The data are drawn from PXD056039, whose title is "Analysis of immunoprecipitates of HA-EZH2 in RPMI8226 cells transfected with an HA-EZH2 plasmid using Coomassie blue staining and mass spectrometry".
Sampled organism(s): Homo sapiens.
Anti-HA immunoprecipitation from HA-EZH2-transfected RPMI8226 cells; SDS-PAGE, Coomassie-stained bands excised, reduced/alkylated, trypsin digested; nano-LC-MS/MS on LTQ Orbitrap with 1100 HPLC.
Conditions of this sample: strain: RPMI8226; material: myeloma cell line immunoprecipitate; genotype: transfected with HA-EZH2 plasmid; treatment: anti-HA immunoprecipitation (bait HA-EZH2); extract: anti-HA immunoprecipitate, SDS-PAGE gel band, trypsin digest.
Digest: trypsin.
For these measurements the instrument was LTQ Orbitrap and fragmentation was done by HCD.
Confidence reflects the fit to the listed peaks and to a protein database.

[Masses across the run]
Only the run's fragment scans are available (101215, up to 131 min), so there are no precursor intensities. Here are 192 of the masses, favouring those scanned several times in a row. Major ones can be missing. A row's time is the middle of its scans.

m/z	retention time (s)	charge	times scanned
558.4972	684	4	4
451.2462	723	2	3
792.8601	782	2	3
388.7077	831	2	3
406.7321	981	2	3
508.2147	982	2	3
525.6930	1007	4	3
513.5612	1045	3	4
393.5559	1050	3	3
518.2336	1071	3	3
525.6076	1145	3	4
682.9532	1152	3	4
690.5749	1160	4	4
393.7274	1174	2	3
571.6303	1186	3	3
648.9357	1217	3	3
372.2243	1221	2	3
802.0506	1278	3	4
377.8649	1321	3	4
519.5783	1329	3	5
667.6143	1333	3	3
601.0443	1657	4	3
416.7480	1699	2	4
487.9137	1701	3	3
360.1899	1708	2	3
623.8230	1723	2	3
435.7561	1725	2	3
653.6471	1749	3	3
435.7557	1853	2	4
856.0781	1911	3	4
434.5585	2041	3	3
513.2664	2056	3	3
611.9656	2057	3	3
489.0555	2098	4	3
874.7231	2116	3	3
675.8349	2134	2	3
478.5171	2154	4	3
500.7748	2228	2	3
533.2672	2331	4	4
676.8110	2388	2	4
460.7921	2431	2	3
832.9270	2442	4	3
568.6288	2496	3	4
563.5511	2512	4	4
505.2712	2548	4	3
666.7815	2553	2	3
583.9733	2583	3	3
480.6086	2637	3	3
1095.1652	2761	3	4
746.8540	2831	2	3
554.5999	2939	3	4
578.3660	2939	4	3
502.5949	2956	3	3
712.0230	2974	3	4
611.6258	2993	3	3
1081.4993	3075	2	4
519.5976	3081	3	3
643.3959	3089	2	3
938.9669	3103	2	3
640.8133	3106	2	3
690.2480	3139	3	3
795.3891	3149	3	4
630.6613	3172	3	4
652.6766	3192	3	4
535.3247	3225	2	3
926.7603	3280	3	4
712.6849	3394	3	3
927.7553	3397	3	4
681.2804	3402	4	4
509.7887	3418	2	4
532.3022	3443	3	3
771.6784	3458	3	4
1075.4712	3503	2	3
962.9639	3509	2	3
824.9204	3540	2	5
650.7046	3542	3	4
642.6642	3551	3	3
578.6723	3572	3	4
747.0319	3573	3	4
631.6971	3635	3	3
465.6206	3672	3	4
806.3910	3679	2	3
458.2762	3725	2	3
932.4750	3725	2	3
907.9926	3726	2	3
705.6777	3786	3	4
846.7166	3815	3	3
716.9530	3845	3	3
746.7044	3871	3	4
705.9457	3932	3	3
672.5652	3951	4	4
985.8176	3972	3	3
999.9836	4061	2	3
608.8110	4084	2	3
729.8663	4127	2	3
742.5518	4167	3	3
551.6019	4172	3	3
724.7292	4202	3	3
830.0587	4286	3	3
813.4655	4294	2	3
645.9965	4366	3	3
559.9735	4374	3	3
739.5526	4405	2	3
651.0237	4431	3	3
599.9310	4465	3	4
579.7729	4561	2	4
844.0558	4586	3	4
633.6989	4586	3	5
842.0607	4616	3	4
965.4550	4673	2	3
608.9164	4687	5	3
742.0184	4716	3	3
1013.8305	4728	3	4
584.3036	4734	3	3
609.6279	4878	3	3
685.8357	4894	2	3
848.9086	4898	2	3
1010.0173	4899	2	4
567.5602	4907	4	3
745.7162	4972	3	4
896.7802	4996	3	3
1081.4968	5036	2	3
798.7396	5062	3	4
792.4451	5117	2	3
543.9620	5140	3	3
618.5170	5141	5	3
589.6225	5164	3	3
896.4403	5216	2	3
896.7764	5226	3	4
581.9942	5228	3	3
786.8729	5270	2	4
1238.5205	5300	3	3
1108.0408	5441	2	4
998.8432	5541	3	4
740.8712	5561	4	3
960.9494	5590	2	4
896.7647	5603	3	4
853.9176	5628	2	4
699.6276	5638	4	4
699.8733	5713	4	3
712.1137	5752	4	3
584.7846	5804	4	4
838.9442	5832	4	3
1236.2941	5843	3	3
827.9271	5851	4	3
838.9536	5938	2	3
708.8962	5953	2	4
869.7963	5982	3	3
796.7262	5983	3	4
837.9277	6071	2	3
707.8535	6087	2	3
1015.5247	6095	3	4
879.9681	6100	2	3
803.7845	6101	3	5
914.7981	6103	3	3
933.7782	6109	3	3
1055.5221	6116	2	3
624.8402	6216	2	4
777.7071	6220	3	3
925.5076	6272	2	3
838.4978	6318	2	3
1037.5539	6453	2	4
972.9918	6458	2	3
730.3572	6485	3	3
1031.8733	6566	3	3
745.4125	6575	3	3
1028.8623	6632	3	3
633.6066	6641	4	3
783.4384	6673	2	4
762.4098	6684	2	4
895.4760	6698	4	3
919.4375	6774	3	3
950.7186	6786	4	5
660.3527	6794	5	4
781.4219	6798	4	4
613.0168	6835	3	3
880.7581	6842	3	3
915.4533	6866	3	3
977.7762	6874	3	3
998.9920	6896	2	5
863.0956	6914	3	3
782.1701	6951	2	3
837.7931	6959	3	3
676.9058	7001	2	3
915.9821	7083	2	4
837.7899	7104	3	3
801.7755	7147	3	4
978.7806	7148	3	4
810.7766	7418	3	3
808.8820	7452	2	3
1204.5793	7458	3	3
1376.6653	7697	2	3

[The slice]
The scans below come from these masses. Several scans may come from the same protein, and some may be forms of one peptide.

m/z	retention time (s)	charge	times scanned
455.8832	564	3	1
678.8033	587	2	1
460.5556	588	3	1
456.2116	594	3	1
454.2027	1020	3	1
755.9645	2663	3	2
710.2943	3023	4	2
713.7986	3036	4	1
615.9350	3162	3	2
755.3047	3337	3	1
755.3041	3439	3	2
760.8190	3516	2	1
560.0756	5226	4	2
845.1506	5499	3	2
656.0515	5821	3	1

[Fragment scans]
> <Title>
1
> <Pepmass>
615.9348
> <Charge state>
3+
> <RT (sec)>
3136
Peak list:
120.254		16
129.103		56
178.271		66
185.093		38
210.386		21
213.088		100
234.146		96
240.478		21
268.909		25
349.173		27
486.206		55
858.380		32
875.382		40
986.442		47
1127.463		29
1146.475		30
Interpretation: PDLC[+57.0215]LTC[+57.0215]GAADHWDSK (prob. 0.90)
Source protein: Histone-lysine N-methyltransferase EZH2 (EZH2, Q15910)
Fragment assignments: y(2) (234.146), y(3) (349.173), y(7) (858.380), y(9) (986.442), y(10) (1146.475), b(2) (213.088), b(4) (486.206), y(1)-H2O (129.103), a(2) (185.093)

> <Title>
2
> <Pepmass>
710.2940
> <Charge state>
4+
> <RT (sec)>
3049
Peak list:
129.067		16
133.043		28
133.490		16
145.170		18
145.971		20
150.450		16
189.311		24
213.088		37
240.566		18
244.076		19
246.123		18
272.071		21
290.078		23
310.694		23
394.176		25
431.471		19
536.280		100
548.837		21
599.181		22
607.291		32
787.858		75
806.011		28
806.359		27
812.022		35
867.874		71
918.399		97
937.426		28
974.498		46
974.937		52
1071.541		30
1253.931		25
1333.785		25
Interpretation: EC[+57.0215]DPDLC[+57.0215]LTC[+57.0215]GAADHWDSKNVSC[+57.0215]K (prob. 0.90)
Source protein: Histone-lysine N-methyltransferase EZH2 (EZH2, Q15910)
Fragment assignments: y(3) (394.176), y(5) (607.291), y(8) (937.426), y(14)++ (787.858), y(15)++ (867.874), y(16)++ (918.399), y(17)++ (974.937), y(21)+++ (812.022), b(2) (290.078), b(2)-H2O (272.071), b(5)-H2O (599.181), internal-GA (129.067), internal-DP (213.088), imm(C(cam)) (133.043)

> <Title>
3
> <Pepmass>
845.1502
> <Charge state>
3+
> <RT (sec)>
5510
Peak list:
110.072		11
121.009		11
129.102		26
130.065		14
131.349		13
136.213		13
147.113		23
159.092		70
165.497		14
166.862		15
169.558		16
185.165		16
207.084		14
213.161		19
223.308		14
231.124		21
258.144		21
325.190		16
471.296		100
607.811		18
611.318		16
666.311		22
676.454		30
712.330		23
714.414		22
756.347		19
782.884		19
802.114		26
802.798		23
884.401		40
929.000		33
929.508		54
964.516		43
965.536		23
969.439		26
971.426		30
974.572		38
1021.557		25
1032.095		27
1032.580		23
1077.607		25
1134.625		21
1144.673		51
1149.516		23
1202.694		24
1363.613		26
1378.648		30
Interpretation: KHLLLAPSDVAGWGIFIKDPVQK selected as M+1 (prob. 0.90)
Source protein: Histone-lysine N-methyltransferase EZH2 (EZH2, Q15910)
Fragment assignments: y(1) (147.113), y(4) (471.296), y(6) (714.414), y(8) (974.572), y(10) (1144.673), y(17)++ (929.000), y(18)++ (964.516), y(20)++ (1077.607), b(6) (676.454), b(12) (1202.694), y(1)-H2O (129.102), y(2)-NH3 (258.144), internal-PVQ (325.190), imm(H) (110.072), imm(W) (159.092), y(17)++ isotope (929.508)

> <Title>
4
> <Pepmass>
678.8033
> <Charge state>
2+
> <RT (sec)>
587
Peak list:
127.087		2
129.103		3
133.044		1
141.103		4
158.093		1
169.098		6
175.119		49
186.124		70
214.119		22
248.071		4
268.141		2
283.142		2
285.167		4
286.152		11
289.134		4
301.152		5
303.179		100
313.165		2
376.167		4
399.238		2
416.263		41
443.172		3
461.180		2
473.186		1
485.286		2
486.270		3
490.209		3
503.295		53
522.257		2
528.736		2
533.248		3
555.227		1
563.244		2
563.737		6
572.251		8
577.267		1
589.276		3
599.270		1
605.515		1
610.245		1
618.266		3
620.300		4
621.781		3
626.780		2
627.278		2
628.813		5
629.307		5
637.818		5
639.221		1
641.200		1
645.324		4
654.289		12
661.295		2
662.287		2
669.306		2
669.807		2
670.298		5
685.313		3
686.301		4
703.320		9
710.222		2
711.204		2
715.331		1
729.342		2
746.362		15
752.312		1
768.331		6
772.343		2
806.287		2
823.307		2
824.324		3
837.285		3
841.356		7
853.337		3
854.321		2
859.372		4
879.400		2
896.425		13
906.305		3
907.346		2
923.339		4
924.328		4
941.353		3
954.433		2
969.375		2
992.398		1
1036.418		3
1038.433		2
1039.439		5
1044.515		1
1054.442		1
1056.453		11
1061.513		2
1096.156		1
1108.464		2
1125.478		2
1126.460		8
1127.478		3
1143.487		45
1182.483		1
Interpretation: NVSC[+57.0215]KNC[+47.9847]SIQR (prob. 0.90)
Source protein: Histone-lysine N-methyltransferase EZH2 (EZH2, Q15910)
Fragment assignments: y(1) (175.119), y(2) (303.179), y(3) (416.263), y(4) (503.295), y(5) (654.289), y(6) (768.331), y(7) (896.425), y(8) (1056.453), y(8)++ (528.736), y(9) (1143.487), y(9)++ (572.251), y(10)++ (621.781), b(2) (214.119), b(3) (301.152), b(4) (461.180), b(5) (589.276), b(6) (703.320), b(7) (854.321), b(8) (941.353), b(9) (1054.442), b(10) (1182.483), y(1)-NH3 (158.093), y(2)-H2O (285.167), y(2)-NH3 (286.152), y(3)-NH3 (399.238), y(4)-H2O (485.286), y(4)-NH3 (486.270), y(7)-NH3 (879.400), y(8)-H2O (1038.433), y(8)-NH3 (1039.439), y(9)-H2O (1125.478), y(9)-NH3 (1126.460), y(9)-H2O++ (563.244), y(9)-NH3++ (563.737), b(3)-H2O (283.142), b(4)-H2O (443.172), b(6)-H2O (685.313), b(6)-NH3 (686.301), b(7)-NH3 (837.285), b(8)-H2O (923.339), b(8)-NH3 (924.328), b(9)-H2O (1036.418), a(2) (186.124), prec-H2O++ (669.807), prec-NH3++ (670.298), internal-SC[+57.0215] (248.071), internal-C[+57.0215]K (289.134), internal-SC[+57.0215]K (376.167), internal-SC[+57.0215]KN (490.209), imm(C(cam)) (133.044)

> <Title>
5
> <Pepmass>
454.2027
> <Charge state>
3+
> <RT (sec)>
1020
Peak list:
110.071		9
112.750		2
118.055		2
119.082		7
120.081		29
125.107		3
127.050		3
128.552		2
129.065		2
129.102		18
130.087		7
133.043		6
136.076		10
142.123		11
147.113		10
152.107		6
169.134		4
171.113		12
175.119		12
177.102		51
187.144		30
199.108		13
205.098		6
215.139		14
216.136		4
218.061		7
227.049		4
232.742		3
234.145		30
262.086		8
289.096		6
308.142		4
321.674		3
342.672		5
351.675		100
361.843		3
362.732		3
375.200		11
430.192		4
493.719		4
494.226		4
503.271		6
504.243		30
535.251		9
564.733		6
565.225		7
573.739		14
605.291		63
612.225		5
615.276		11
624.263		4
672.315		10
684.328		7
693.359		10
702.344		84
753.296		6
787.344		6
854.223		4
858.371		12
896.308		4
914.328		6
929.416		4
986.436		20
Relative to scan 1, the neutral mass is about 485.20 Da lighter. The peaks in common include that scan's y(2), y(7) and y(9).
Interpretation: LTC[+57.0215]GAADHWDSK (prob. 0.99)
Source protein: Histone-lysine N-methyltransferase EZH2 (EZH2, Q15910)
Fragment assignments: y(1) (147.113), y(2) (234.145), y(4) (535.251), y(5) (672.315), y(6) (787.344), y(7) (858.371), y(8) (929.416), y(9) (986.436), y(9)++ (493.719), y(10)++ (573.739), y(11)++ (624.263), b(2) (215.139), y(1)-H2O (129.102), y(1)-NH3 (130.087), y(2)-H2O (216.136), y(10)-H2O++ (564.733), y(10)-NH3++ (565.225), a(2) (187.144), internal-C[+57.0215]GA (289.096), imm(H) (110.071), imm(C(cam)) (133.043), y(9)++ isotope (494.226)

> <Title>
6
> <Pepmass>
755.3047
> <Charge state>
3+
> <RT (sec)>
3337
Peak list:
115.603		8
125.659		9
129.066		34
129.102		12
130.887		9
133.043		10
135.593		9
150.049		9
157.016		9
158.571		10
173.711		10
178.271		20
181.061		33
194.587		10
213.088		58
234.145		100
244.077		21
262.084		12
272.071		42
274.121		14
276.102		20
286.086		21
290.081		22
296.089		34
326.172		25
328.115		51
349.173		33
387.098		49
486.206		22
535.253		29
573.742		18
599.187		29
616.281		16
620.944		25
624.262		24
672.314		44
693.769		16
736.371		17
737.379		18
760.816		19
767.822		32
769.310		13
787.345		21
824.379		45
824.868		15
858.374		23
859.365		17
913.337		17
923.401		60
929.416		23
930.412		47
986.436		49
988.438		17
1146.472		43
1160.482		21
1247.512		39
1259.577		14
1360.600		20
Compared with scan 1, this peptide measures about 418.11 Da heavier. Recurring here: that scan's y(2), y(3), y(7), y(9) and y(10).
Interpretation: EC[+57.0215]DPDLC[+71.0371]LTC[+57.0215]GAADHWDSK (prob. 0.90)
Source protein: Histone-lysine N-methyltransferase EZH2 (EZH2, Q15910)
Fragment assignments: y(2) (234.145), y(3) (349.173), y(4) (535.253), y(5) (672.314), y(6) (787.345), y(7) (858.374), y(8) (929.416), y(9) (986.436), y(10) (1146.472), y(10)++ (573.742), y(11) (1247.512), y(11)++ (624.262), y(12) (1360.600), y(13)++ (767.822), y(14)++ (824.379), y(16)++ (930.412), b(2) (290.081), y(1)-H2O (129.102), b(2)-H2O (272.071), b(3)-H2O (387.098), b(5)-H2O (599.187), a(2) (262.084), internal-GA (129.066), internal-DP (213.088), internal-PDL (326.172), internal-DPD (328.115), imm(C(cam)) (133.043)

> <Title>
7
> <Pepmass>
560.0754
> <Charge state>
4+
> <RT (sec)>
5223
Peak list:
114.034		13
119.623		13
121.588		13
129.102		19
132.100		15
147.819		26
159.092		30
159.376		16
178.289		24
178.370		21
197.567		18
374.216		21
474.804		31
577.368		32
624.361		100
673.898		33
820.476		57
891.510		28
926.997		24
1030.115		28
Interpretation: GSKKHLLLAPSDVAGWGIFIK (prob. 0.90)
Source protein: Histone-lysine N-methyltransferase EZH2 (EZH2, Q15910)
Fragment assignments: y(5) (577.368), y(7) (820.476), y(8) (891.510), b(9)++ (474.804), b(12)++ (624.361), b(13)++ (673.898), y(1)-H2O (129.102), imm(W) (159.092)

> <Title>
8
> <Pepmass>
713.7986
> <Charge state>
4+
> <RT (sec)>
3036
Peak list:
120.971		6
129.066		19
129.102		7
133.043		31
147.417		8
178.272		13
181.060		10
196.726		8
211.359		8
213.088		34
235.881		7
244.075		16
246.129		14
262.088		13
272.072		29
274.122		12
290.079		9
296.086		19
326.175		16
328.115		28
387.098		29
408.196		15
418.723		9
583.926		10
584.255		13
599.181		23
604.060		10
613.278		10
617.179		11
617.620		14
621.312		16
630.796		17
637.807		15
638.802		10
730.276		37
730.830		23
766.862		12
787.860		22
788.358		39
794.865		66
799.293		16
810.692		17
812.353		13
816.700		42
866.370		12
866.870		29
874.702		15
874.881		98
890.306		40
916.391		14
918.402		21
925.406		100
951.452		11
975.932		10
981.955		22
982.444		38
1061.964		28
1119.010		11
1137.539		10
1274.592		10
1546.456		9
Against scan 2, this peptide measures about 14.02 Da heavier. Shared peaks include scan 2's b(2). Moved by the same mass, divided by the ion's charge: that scan's y(3) to 408.196, y(5) to 621.312, y(8) to 951.452, y(14)++ to 794.865, y(15)++ to 874.881.
Interpretation: EC[+57.0215]DPDLC[+57.0215]LTC[+57.0215]GAADHWDSKNVSC[+71.0371]K (prob. 0.75); alternatively something else (prob. 0.25)
Source protein: Histone-lysine N-methyltransferase EZH2 (EZH2, Q15910), if the peptide is right
Fragment assignments: y(3) (408.196), y(5) (621.312), y(7)++ (418.723), y(8) (951.452), y(9) (1137.539), y(10) (1274.592), y(10)++ (637.807), y(12)++ (730.830), y(14)++ (794.865), y(15)++ (874.881), y(16)++ (925.406), y(17)++ (981.955), y(18)++ (1061.964), y(21)+++ (816.700), b(2) (290.079), b(5) (617.179), b(6) (730.276), b(7) (890.306), y(1)-H2O (129.102), y(15)-NH3++ (866.370), y(16)-H2O++ (916.391), b(2)-H2O (272.072), b(3)-H2O (387.098), b(5)-H2O (599.181), a(2) (262.088), internal-GA (129.066), internal-DP (213.088), internal-LC[+57.0215]-CO (246.129), internal-LC[+57.0215] (274.122), internal-PDL (326.175), internal-DPD (328.115), imm(C(cam)) (133.043)

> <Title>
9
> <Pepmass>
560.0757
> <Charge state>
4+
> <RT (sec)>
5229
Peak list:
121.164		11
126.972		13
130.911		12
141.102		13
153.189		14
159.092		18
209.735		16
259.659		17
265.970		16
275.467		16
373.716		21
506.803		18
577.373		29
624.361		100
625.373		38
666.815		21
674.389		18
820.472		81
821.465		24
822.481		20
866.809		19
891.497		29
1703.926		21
Same precursor as scan 7 and at about the same time. Recurring here: that scan's b(12)++, y(5), y(7) and y(8).
Interpretation: GSKKHLLLAPSDVAGWGIFIK (prob. 0.60); alternatively something else (prob. 0.40)
Source protein: Histone-lysine N-methyltransferase EZH2 (EZH2, Q15910), if the peptide is right
Fragment assignments: y(5) (577.373), y(7) (820.472), y(8) (891.497), b(12)++ (624.361), y(6)-NH3++ (373.716), imm(W) (159.092)

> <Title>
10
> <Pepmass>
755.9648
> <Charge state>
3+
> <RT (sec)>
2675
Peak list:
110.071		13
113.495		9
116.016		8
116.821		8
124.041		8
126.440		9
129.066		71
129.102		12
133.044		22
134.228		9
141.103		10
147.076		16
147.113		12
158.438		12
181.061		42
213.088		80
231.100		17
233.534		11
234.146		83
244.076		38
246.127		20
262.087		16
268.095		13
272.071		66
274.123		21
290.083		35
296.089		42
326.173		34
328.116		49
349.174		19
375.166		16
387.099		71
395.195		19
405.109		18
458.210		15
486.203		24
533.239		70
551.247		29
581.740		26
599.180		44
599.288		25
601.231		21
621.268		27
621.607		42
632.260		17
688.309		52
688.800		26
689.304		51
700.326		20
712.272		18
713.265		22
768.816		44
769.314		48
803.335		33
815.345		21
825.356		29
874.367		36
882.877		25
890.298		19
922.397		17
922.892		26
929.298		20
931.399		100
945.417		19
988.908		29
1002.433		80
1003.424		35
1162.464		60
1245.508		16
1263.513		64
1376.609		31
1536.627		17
Compared with scan 6, this peptide measures about 1.98 Da heavier. Shared peaks include scan 6's b(2), y(2) and y(3). Shifted by that mass, divided by the ion's charge: that scan's y(13)++ to 768.816, y(14)++ to 825.356, y(16)++ to 931.399.
Interpretation: EC[+57.0215]DPDLC[+57.0215]LTC[+57.0215]GAADHW[+15.9949]DSK (prob. 0.90)
Source protein: Histone-lysine N-methyltransferase EZH2 (EZH2, Q15910)
Fragment assignments: y(1) (147.113), y(2) (234.146), y(3) (349.174), y(4) (551.247), y(5) (688.309), y(6) (803.335), y(7) (874.367), y(8) (945.417), y(9) (1002.433), y(10) (1162.464), y(10)++ (581.740), y(11) (1263.513), y(11)++ (632.260), y(12) (1376.609), y(12)++ (688.800), y(13) (1536.627), y(13)++ (768.816), y(14)++ (825.356), y(15)++ (882.877), y(16)++ (931.399), y(16)+++ (621.268), y(17)++ (988.908), b(2) (290.083), b(3) (405.109), b(7) (890.298), y(1)-H2O (129.102), y(4)-H2O (533.239), y(11)-H2O (1245.508), y(16)-H2O++ (922.397), y(16)-NH3++ (922.892), b(2)-H2O (272.071), b(3)-H2O (387.099), b(5)-H2O (599.180), b(6)-H2O (712.272), a(2) (262.087), internal-GA (129.066), internal-DP (213.088), internal-LC[+57.0215]-CO (246.127), internal-LC[+57.0215] (274.123), internal-PDL (326.173), internal-DPD (328.116), internal-PDLC[+57.0215] (486.203), internal-PDLC[+57.0215]L (599.288), imm(H) (110.071), imm(C(cam)) (133.044), y(16)+++ isotope (621.607), y(13)++ isotope (769.314)

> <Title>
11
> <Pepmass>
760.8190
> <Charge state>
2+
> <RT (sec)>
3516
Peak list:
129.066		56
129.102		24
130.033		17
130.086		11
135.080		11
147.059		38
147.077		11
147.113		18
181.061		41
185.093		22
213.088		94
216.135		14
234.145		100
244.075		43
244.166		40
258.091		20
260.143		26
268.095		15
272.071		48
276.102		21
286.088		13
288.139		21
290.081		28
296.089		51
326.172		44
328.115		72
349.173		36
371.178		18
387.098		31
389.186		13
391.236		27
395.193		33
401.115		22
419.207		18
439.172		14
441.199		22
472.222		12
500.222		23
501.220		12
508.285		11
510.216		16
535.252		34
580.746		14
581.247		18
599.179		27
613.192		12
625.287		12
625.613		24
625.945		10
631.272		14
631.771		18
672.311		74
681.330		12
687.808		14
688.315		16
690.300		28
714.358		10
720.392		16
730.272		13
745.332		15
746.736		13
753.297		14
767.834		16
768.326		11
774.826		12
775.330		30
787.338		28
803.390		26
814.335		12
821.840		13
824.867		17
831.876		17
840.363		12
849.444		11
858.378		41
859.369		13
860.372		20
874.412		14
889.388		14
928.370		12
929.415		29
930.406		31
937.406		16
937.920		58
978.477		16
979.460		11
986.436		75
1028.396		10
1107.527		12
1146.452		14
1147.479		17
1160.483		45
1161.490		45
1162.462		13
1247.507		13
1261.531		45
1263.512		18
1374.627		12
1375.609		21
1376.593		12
Compared with scan 5, the neutral mass is about 160.04 Da heavier. Recurring here: scan 5's y(1), y(2), y(4), y(5), y(6), y(7), y(8) and y(9).
Interpretation: C[+57.0215]LTC[+57.0215]GAADHWDSK (prob. 0.99)
Source protein: Histone-lysine N-methyltransferase EZH2 (EZH2, Q15910)
Fragment assignments: y(1) (147.113), y(2) (234.145), y(3) (349.173), y(4) (535.252), y(5) (672.311), y(6) (787.338), y(7) (858.378), y(8) (929.415), y(9) (986.436), y(11) (1247.507), y(1)-H2O (129.102), y(1)-NH3 (130.086), y(2)-H2O (216.135), y(7)-H2O (840.363), internal-DHW (439.172)

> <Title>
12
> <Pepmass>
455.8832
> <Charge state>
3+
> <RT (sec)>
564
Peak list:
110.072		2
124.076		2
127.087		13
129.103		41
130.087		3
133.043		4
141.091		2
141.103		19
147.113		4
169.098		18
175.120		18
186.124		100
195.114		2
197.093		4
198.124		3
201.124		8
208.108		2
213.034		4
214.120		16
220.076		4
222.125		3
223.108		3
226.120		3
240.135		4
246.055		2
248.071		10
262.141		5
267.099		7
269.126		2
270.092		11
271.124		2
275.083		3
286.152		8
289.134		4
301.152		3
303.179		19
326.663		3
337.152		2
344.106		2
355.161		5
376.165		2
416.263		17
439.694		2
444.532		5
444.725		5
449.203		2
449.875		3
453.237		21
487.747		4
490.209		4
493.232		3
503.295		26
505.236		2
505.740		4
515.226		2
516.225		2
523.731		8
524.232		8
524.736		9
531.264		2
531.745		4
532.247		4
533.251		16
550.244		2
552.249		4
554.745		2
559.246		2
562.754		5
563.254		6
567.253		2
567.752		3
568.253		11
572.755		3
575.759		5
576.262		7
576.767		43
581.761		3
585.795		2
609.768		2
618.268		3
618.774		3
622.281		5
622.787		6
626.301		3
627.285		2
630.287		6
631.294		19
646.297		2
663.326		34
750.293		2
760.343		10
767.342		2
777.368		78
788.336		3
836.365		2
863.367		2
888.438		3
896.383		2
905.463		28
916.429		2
Against scan 4, this peptide measures about 9.04 Da heavier. Shared peaks include that scan's b(2), b(3), y(1), y(2), y(3) and y(4). Moved by the same mass, divided by the ion's charge: that scan's y(5) to 663.326, y(6) to 777.368, y(7) to 905.463, y(8)++ to 533.251, y(9)++ to 576.767.
Interpretation: NVSC[+57.0215]KNC[+57.0215]SIQR (prob. 0.99)
Source protein: Histone-lysine N-methyltransferase EZH2 (EZH2, Q15910)
Fragment assignments: y(1) (175.120), y(2) (303.179), y(3) (416.263), y(4) (503.295), y(5) (663.326), y(6) (777.368), y(7) (905.463), y(7)++ (453.237), y(8)++ (533.251), y(9)++ (576.767), y(10)++ (626.301), b(2) (214.120), b(3) (301.152), y(2)-NH3 (286.152), y(5)-NH3 (646.297), y(6)-NH3 (760.343), y(7)-NH3 (888.438), y(7)-NH3++ (444.725), y(8)-NH3++ (524.736), y(9)-NH3++ (568.253), b(2)-NH3 (197.093), b(9)-NH3++ (523.731), a(2) (186.124), internal-SI (201.124), internal-SC[+57.0215]-CO (220.076), internal-SC[+57.0215] (248.071), internal-NC[+57.0215] (275.083), internal-C[+57.0215]K (289.134), internal-SC[+57.0215]K (376.165), internal-SC[+57.0215]KN (490.209), imm(C(cam)) (133.043), b(9)-NH3++ isotope (524.232)

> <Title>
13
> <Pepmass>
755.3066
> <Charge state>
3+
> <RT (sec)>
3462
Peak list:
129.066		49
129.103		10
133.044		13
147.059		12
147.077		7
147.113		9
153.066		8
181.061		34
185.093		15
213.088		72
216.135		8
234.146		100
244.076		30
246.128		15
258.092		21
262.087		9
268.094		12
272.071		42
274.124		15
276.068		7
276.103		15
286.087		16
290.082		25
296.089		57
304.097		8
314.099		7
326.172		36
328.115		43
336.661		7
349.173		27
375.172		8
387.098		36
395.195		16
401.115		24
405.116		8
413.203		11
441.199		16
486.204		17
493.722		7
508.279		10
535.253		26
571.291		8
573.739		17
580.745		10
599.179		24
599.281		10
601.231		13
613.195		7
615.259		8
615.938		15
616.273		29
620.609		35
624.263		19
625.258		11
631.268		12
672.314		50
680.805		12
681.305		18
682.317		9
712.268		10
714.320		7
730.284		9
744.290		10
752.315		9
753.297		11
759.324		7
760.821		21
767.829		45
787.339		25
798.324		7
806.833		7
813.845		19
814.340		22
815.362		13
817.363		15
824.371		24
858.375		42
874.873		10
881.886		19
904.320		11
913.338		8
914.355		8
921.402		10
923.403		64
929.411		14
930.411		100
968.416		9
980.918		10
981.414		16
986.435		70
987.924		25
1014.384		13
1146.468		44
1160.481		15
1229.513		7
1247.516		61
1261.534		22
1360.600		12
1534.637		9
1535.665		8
The same precursor as scan 6, but 2 min later. The peaks in common include that scan's y(10), y(10)++, y(11), y(11)++, y(12), y(13)++, y(14)++ and y(16)++.
Interpretation: EC[+57.0215]DPDLC[+71.0371]LTC[+57.0215]GAADHWDSK (prob. 0.90)
Source protein: Histone-lysine N-methyltransferase EZH2 (EZH2, Q15910)
Fragment assignments: y(1) (147.113), y(2) (234.146), y(3) (349.173), y(4) (535.253), y(5) (672.314), y(5)++ (336.661), y(6) (787.339), y(7) (858.375), y(8) (929.411), y(9) (986.435), y(9)++ (493.722), y(10) (1146.468), y(10)++ (573.739), y(11) (1247.516), y(11)++ (624.263), y(12) (1360.600), y(12)++ (680.805), y(13) (1534.637), y(13)++ (767.829), y(14)++ (824.371), y(15)++ (881.886), y(16)++ (930.411), y(16)+++ (620.609), y(17)++ (987.924), b(2) (290.082), b(7) (904.320), y(1)-H2O (129.103), y(2)-H2O (216.135), y(11)-H2O (1229.513), y(11)-H2O++ (615.259), y(14)-H2O++ (815.362), y(16)-H2O++ (921.402), b(2)-H2O (272.071), b(3)-H2O (387.098), b(5)-H2O (599.179), b(6)-H2O (712.268), a(2) (262.087), internal-GA (129.066), internal-DP-CO (185.093), internal-DP (213.088), internal-C[+57.0215]D (276.068), internal-PDL (326.172), internal-DPD (328.115), internal-LTC[+57.0215] (375.172), internal-DPDL (441.199), imm(C(cam)) (133.044), y(12)++ isotope (681.305)

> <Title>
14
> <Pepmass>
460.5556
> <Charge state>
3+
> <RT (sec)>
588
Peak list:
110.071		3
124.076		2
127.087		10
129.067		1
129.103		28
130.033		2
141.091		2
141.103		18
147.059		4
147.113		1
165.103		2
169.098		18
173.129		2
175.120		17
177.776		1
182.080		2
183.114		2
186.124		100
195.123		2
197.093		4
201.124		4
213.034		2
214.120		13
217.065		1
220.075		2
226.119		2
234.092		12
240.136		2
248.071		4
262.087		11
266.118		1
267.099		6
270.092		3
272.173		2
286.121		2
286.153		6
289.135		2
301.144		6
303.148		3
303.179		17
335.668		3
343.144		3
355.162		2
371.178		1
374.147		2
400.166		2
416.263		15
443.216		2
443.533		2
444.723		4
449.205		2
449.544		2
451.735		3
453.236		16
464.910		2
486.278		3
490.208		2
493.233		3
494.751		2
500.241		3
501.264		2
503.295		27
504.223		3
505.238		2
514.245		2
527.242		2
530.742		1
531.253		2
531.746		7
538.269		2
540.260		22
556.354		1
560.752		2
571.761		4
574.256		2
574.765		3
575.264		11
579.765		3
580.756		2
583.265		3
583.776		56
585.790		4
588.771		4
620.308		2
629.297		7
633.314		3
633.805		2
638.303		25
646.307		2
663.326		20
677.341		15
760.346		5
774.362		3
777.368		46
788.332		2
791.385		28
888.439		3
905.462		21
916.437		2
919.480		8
Relative to scan 12, the neutral mass is about 14.02 Da heavier. The peaks in common include that scan's y(1), y(2), y(3), y(4), y(5), y(6), y(7) and y(7)++. Shifted by that mass, divided by the ion's charge: scan 12's y(8)++ to 540.260, y(9)++ to 583.776, y(10)++ to 633.314.
Interpretation: NVSC[+71.0371]KNC[+57.0215]SIQR (prob. 0.90)
Source protein: Histone-lysine N-methyltransferase EZH2 (EZH2, Q15910)
Fragment assignments: y(1) (175.120), y(2) (303.179), y(3) (416.263), y(4) (503.295), y(5) (663.326), y(6) (777.368), y(7) (905.462), y(7)++ (453.236), y(8)++ (540.260), y(9)++ (583.776), y(10)++ (633.314), b(2) (214.120), y(2)-NH3 (286.153), y(6)-NH3 (760.346), y(7)-NH3 (888.439), y(7)-NH3++ (444.723), y(8)-H2O++ (531.253), y(8)-NH3++ (531.746), y(9)-H2O++ (574.765), y(9)-NH3++ (575.264), b(2)-NH3 (197.093), a(2) (186.124), internal-SI-CO (173.129), internal-SI-H2O (183.114), internal-SI (201.124), internal-C[+57.0215]S-CO (220.075), internal-SC[+71.0371]-CO (234.092), internal-C[+57.0215]S (248.071), internal-SC[+71.0371] (262.087), internal-C[+71.0371]K (303.148), internal-KNC[+57.0215]S (490.208), internal-SC[+71.0371]KN (504.223)

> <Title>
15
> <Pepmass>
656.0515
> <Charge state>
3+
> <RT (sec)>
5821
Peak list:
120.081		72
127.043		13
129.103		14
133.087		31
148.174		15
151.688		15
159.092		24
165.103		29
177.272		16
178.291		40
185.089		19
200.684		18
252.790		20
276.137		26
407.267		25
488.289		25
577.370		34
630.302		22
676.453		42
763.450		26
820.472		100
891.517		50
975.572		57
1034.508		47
Interpretation: KHLLLAPSDVAGWGIFIK selected as M+1 (prob. 0.90)
Source protein: Histone-lysine N-methyltransferase EZH2 (EZH2, Q15910)
Fragment assignments: y(3) (407.267), y(5) (577.370), y(6) (763.450), y(7) (820.472), y(8) (891.517), b(6) (676.453), b(9) (975.572), b(9)++ (488.289), y(1)-H2O (129.103), imm(F) (120.081), imm(W) (159.092)

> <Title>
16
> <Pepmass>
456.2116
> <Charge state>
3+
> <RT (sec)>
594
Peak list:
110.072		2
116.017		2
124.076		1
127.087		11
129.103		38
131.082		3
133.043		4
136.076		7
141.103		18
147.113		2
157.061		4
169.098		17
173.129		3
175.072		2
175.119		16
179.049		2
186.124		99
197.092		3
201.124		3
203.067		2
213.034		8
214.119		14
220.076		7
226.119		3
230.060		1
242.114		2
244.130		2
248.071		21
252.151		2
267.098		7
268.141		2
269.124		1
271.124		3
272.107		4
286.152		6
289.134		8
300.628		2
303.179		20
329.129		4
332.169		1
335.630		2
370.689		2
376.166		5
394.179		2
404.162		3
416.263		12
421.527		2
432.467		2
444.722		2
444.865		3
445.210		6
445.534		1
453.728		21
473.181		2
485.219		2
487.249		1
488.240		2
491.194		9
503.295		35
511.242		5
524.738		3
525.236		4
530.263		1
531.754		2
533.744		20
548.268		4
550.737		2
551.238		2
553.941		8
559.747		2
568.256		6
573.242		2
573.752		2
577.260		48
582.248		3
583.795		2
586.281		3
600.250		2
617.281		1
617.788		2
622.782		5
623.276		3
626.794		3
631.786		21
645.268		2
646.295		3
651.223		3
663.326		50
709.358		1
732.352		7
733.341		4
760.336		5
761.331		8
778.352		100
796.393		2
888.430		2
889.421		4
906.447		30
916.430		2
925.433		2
Compared with scan 12, the neutral mass is about 0.99 Da heavier. The peaks in common include that scan's b(2), y(1), y(2), y(3), y(4) and y(5). Shifted by that mass, divided by the ion's charge: that scan's y(6) to 778.352, y(7) to 906.447, y(7)++ to 453.728, y(8)++ to 533.744, y(9)++ to 577.260.
Interpretation: NVSC[+57.0215]KN[+0.9840]C[+57.0215]SIQR (prob. 0.99)
Source protein: Histone-lysine N-methyltransferase EZH2 (EZH2, Q15910)
Fragment assignments: y(1) (175.119), y(2) (303.179), y(3) (416.263), y(4) (503.295), y(4)++ (252.151), y(5) (663.326), y(5)++ (332.169), y(6) (778.352), y(7) (906.447), y(7)++ (453.728), y(8)++ (533.744), y(9)++ (577.260), y(10)++ (626.794), b(2) (214.119), y(2)-NH3 (286.152), y(5)-NH3 (646.295), y(6)-H2O (760.336), y(6)-NH3 (761.331), y(7)-H2O (888.430), y(7)-NH3 (889.421), y(7)-H2O++ (444.722), y(7)-NH3++ (445.210), y(8)-H2O++ (524.738), y(8)-NH3++ (525.236), y(9)-H2O++ (568.256), y(10)-H2O++ (617.788), b(2)-NH3 (197.092), a(2) (186.124), internal-SI-CO (173.129), internal-SI (201.124), internal-SC[+57.0215]-CO (220.076), internal-SC[+57.0215]-H2O (230.060), internal-KN[+0.9840] (244.130), internal-SC[+57.0215] (248.071), internal-C[+57.0215]K (289.134), internal-SC[+57.0215]K (376.166), internal-C[+57.0215]KN[+0.9840] (404.162), internal-SC[+57.0215]KN[+0.9840] (491.194), imm(C(cam)) (133.043)

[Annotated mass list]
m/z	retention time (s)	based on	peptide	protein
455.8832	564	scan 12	NVSC[+57.0215]KNC[+57.0215]SIQR	EZH2
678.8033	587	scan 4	NVSC[+57.0215]KNC[+47.9847]SIQR	EZH2
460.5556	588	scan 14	NVSC[+71.0371]KNC[+57.0215]SIQR	EZH2
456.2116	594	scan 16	NVSC[+57.0215]KN[+0.9840]C[+57.0215]SIQR	EZH2
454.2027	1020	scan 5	LTC[+57.0215]GAADHWDSK	EZH2
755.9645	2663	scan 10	EC[+57.0215]DPDLC[+57.0215]LTC[+57.0215]GAADHW[+15.9949]DSK	EZH2
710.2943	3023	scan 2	EC[+57.0215]DPDLC[+57.0215]LTC[+57.0215]GAADHWDSKNVSC[+57.0215]K	EZH2
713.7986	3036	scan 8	EC[+57.0215]DPDLC[+57.0215]LTC[+57.0215]GAADHWDSKNVSC[+71.0371]K (uncertain)	EZH2, if the peptide is right
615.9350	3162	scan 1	PDLC[+57.0215]LTC[+57.0215]GAADHWDSK	EZH2
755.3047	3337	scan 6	EC[+57.0215]DPDLC[+71.0371]LTC[+57.0215]GAADHWDSK	EZH2
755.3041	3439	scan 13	EC[+57.0215]DPDLC[+71.0371]LTC[+57.0215]GAADHWDSK	EZH2
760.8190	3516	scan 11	C[+57.0215]LTC[+57.0215]GAADHWDSK	EZH2
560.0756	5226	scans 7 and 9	GSKKHLLLAPSDVAGWGIFIK	EZH2
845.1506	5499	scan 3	KHLLLAPSDVAGWGIFIKDPVQK selected as M+1	EZH2
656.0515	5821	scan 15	KHLLLAPSDVAGWGIFIK selected as M+1	EZH2

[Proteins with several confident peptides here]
- Scans 1, 2, 3, 4, 5, 6, 7, 10, 11, 12, 13, 14, 15 and 16: 9 peptides of Histone-lysine N-methyltransferase EZH2 (EZH2, Q15910). These scans cover residues 579-634 of its 746 residues. Scans 8 and 9 may belong here too.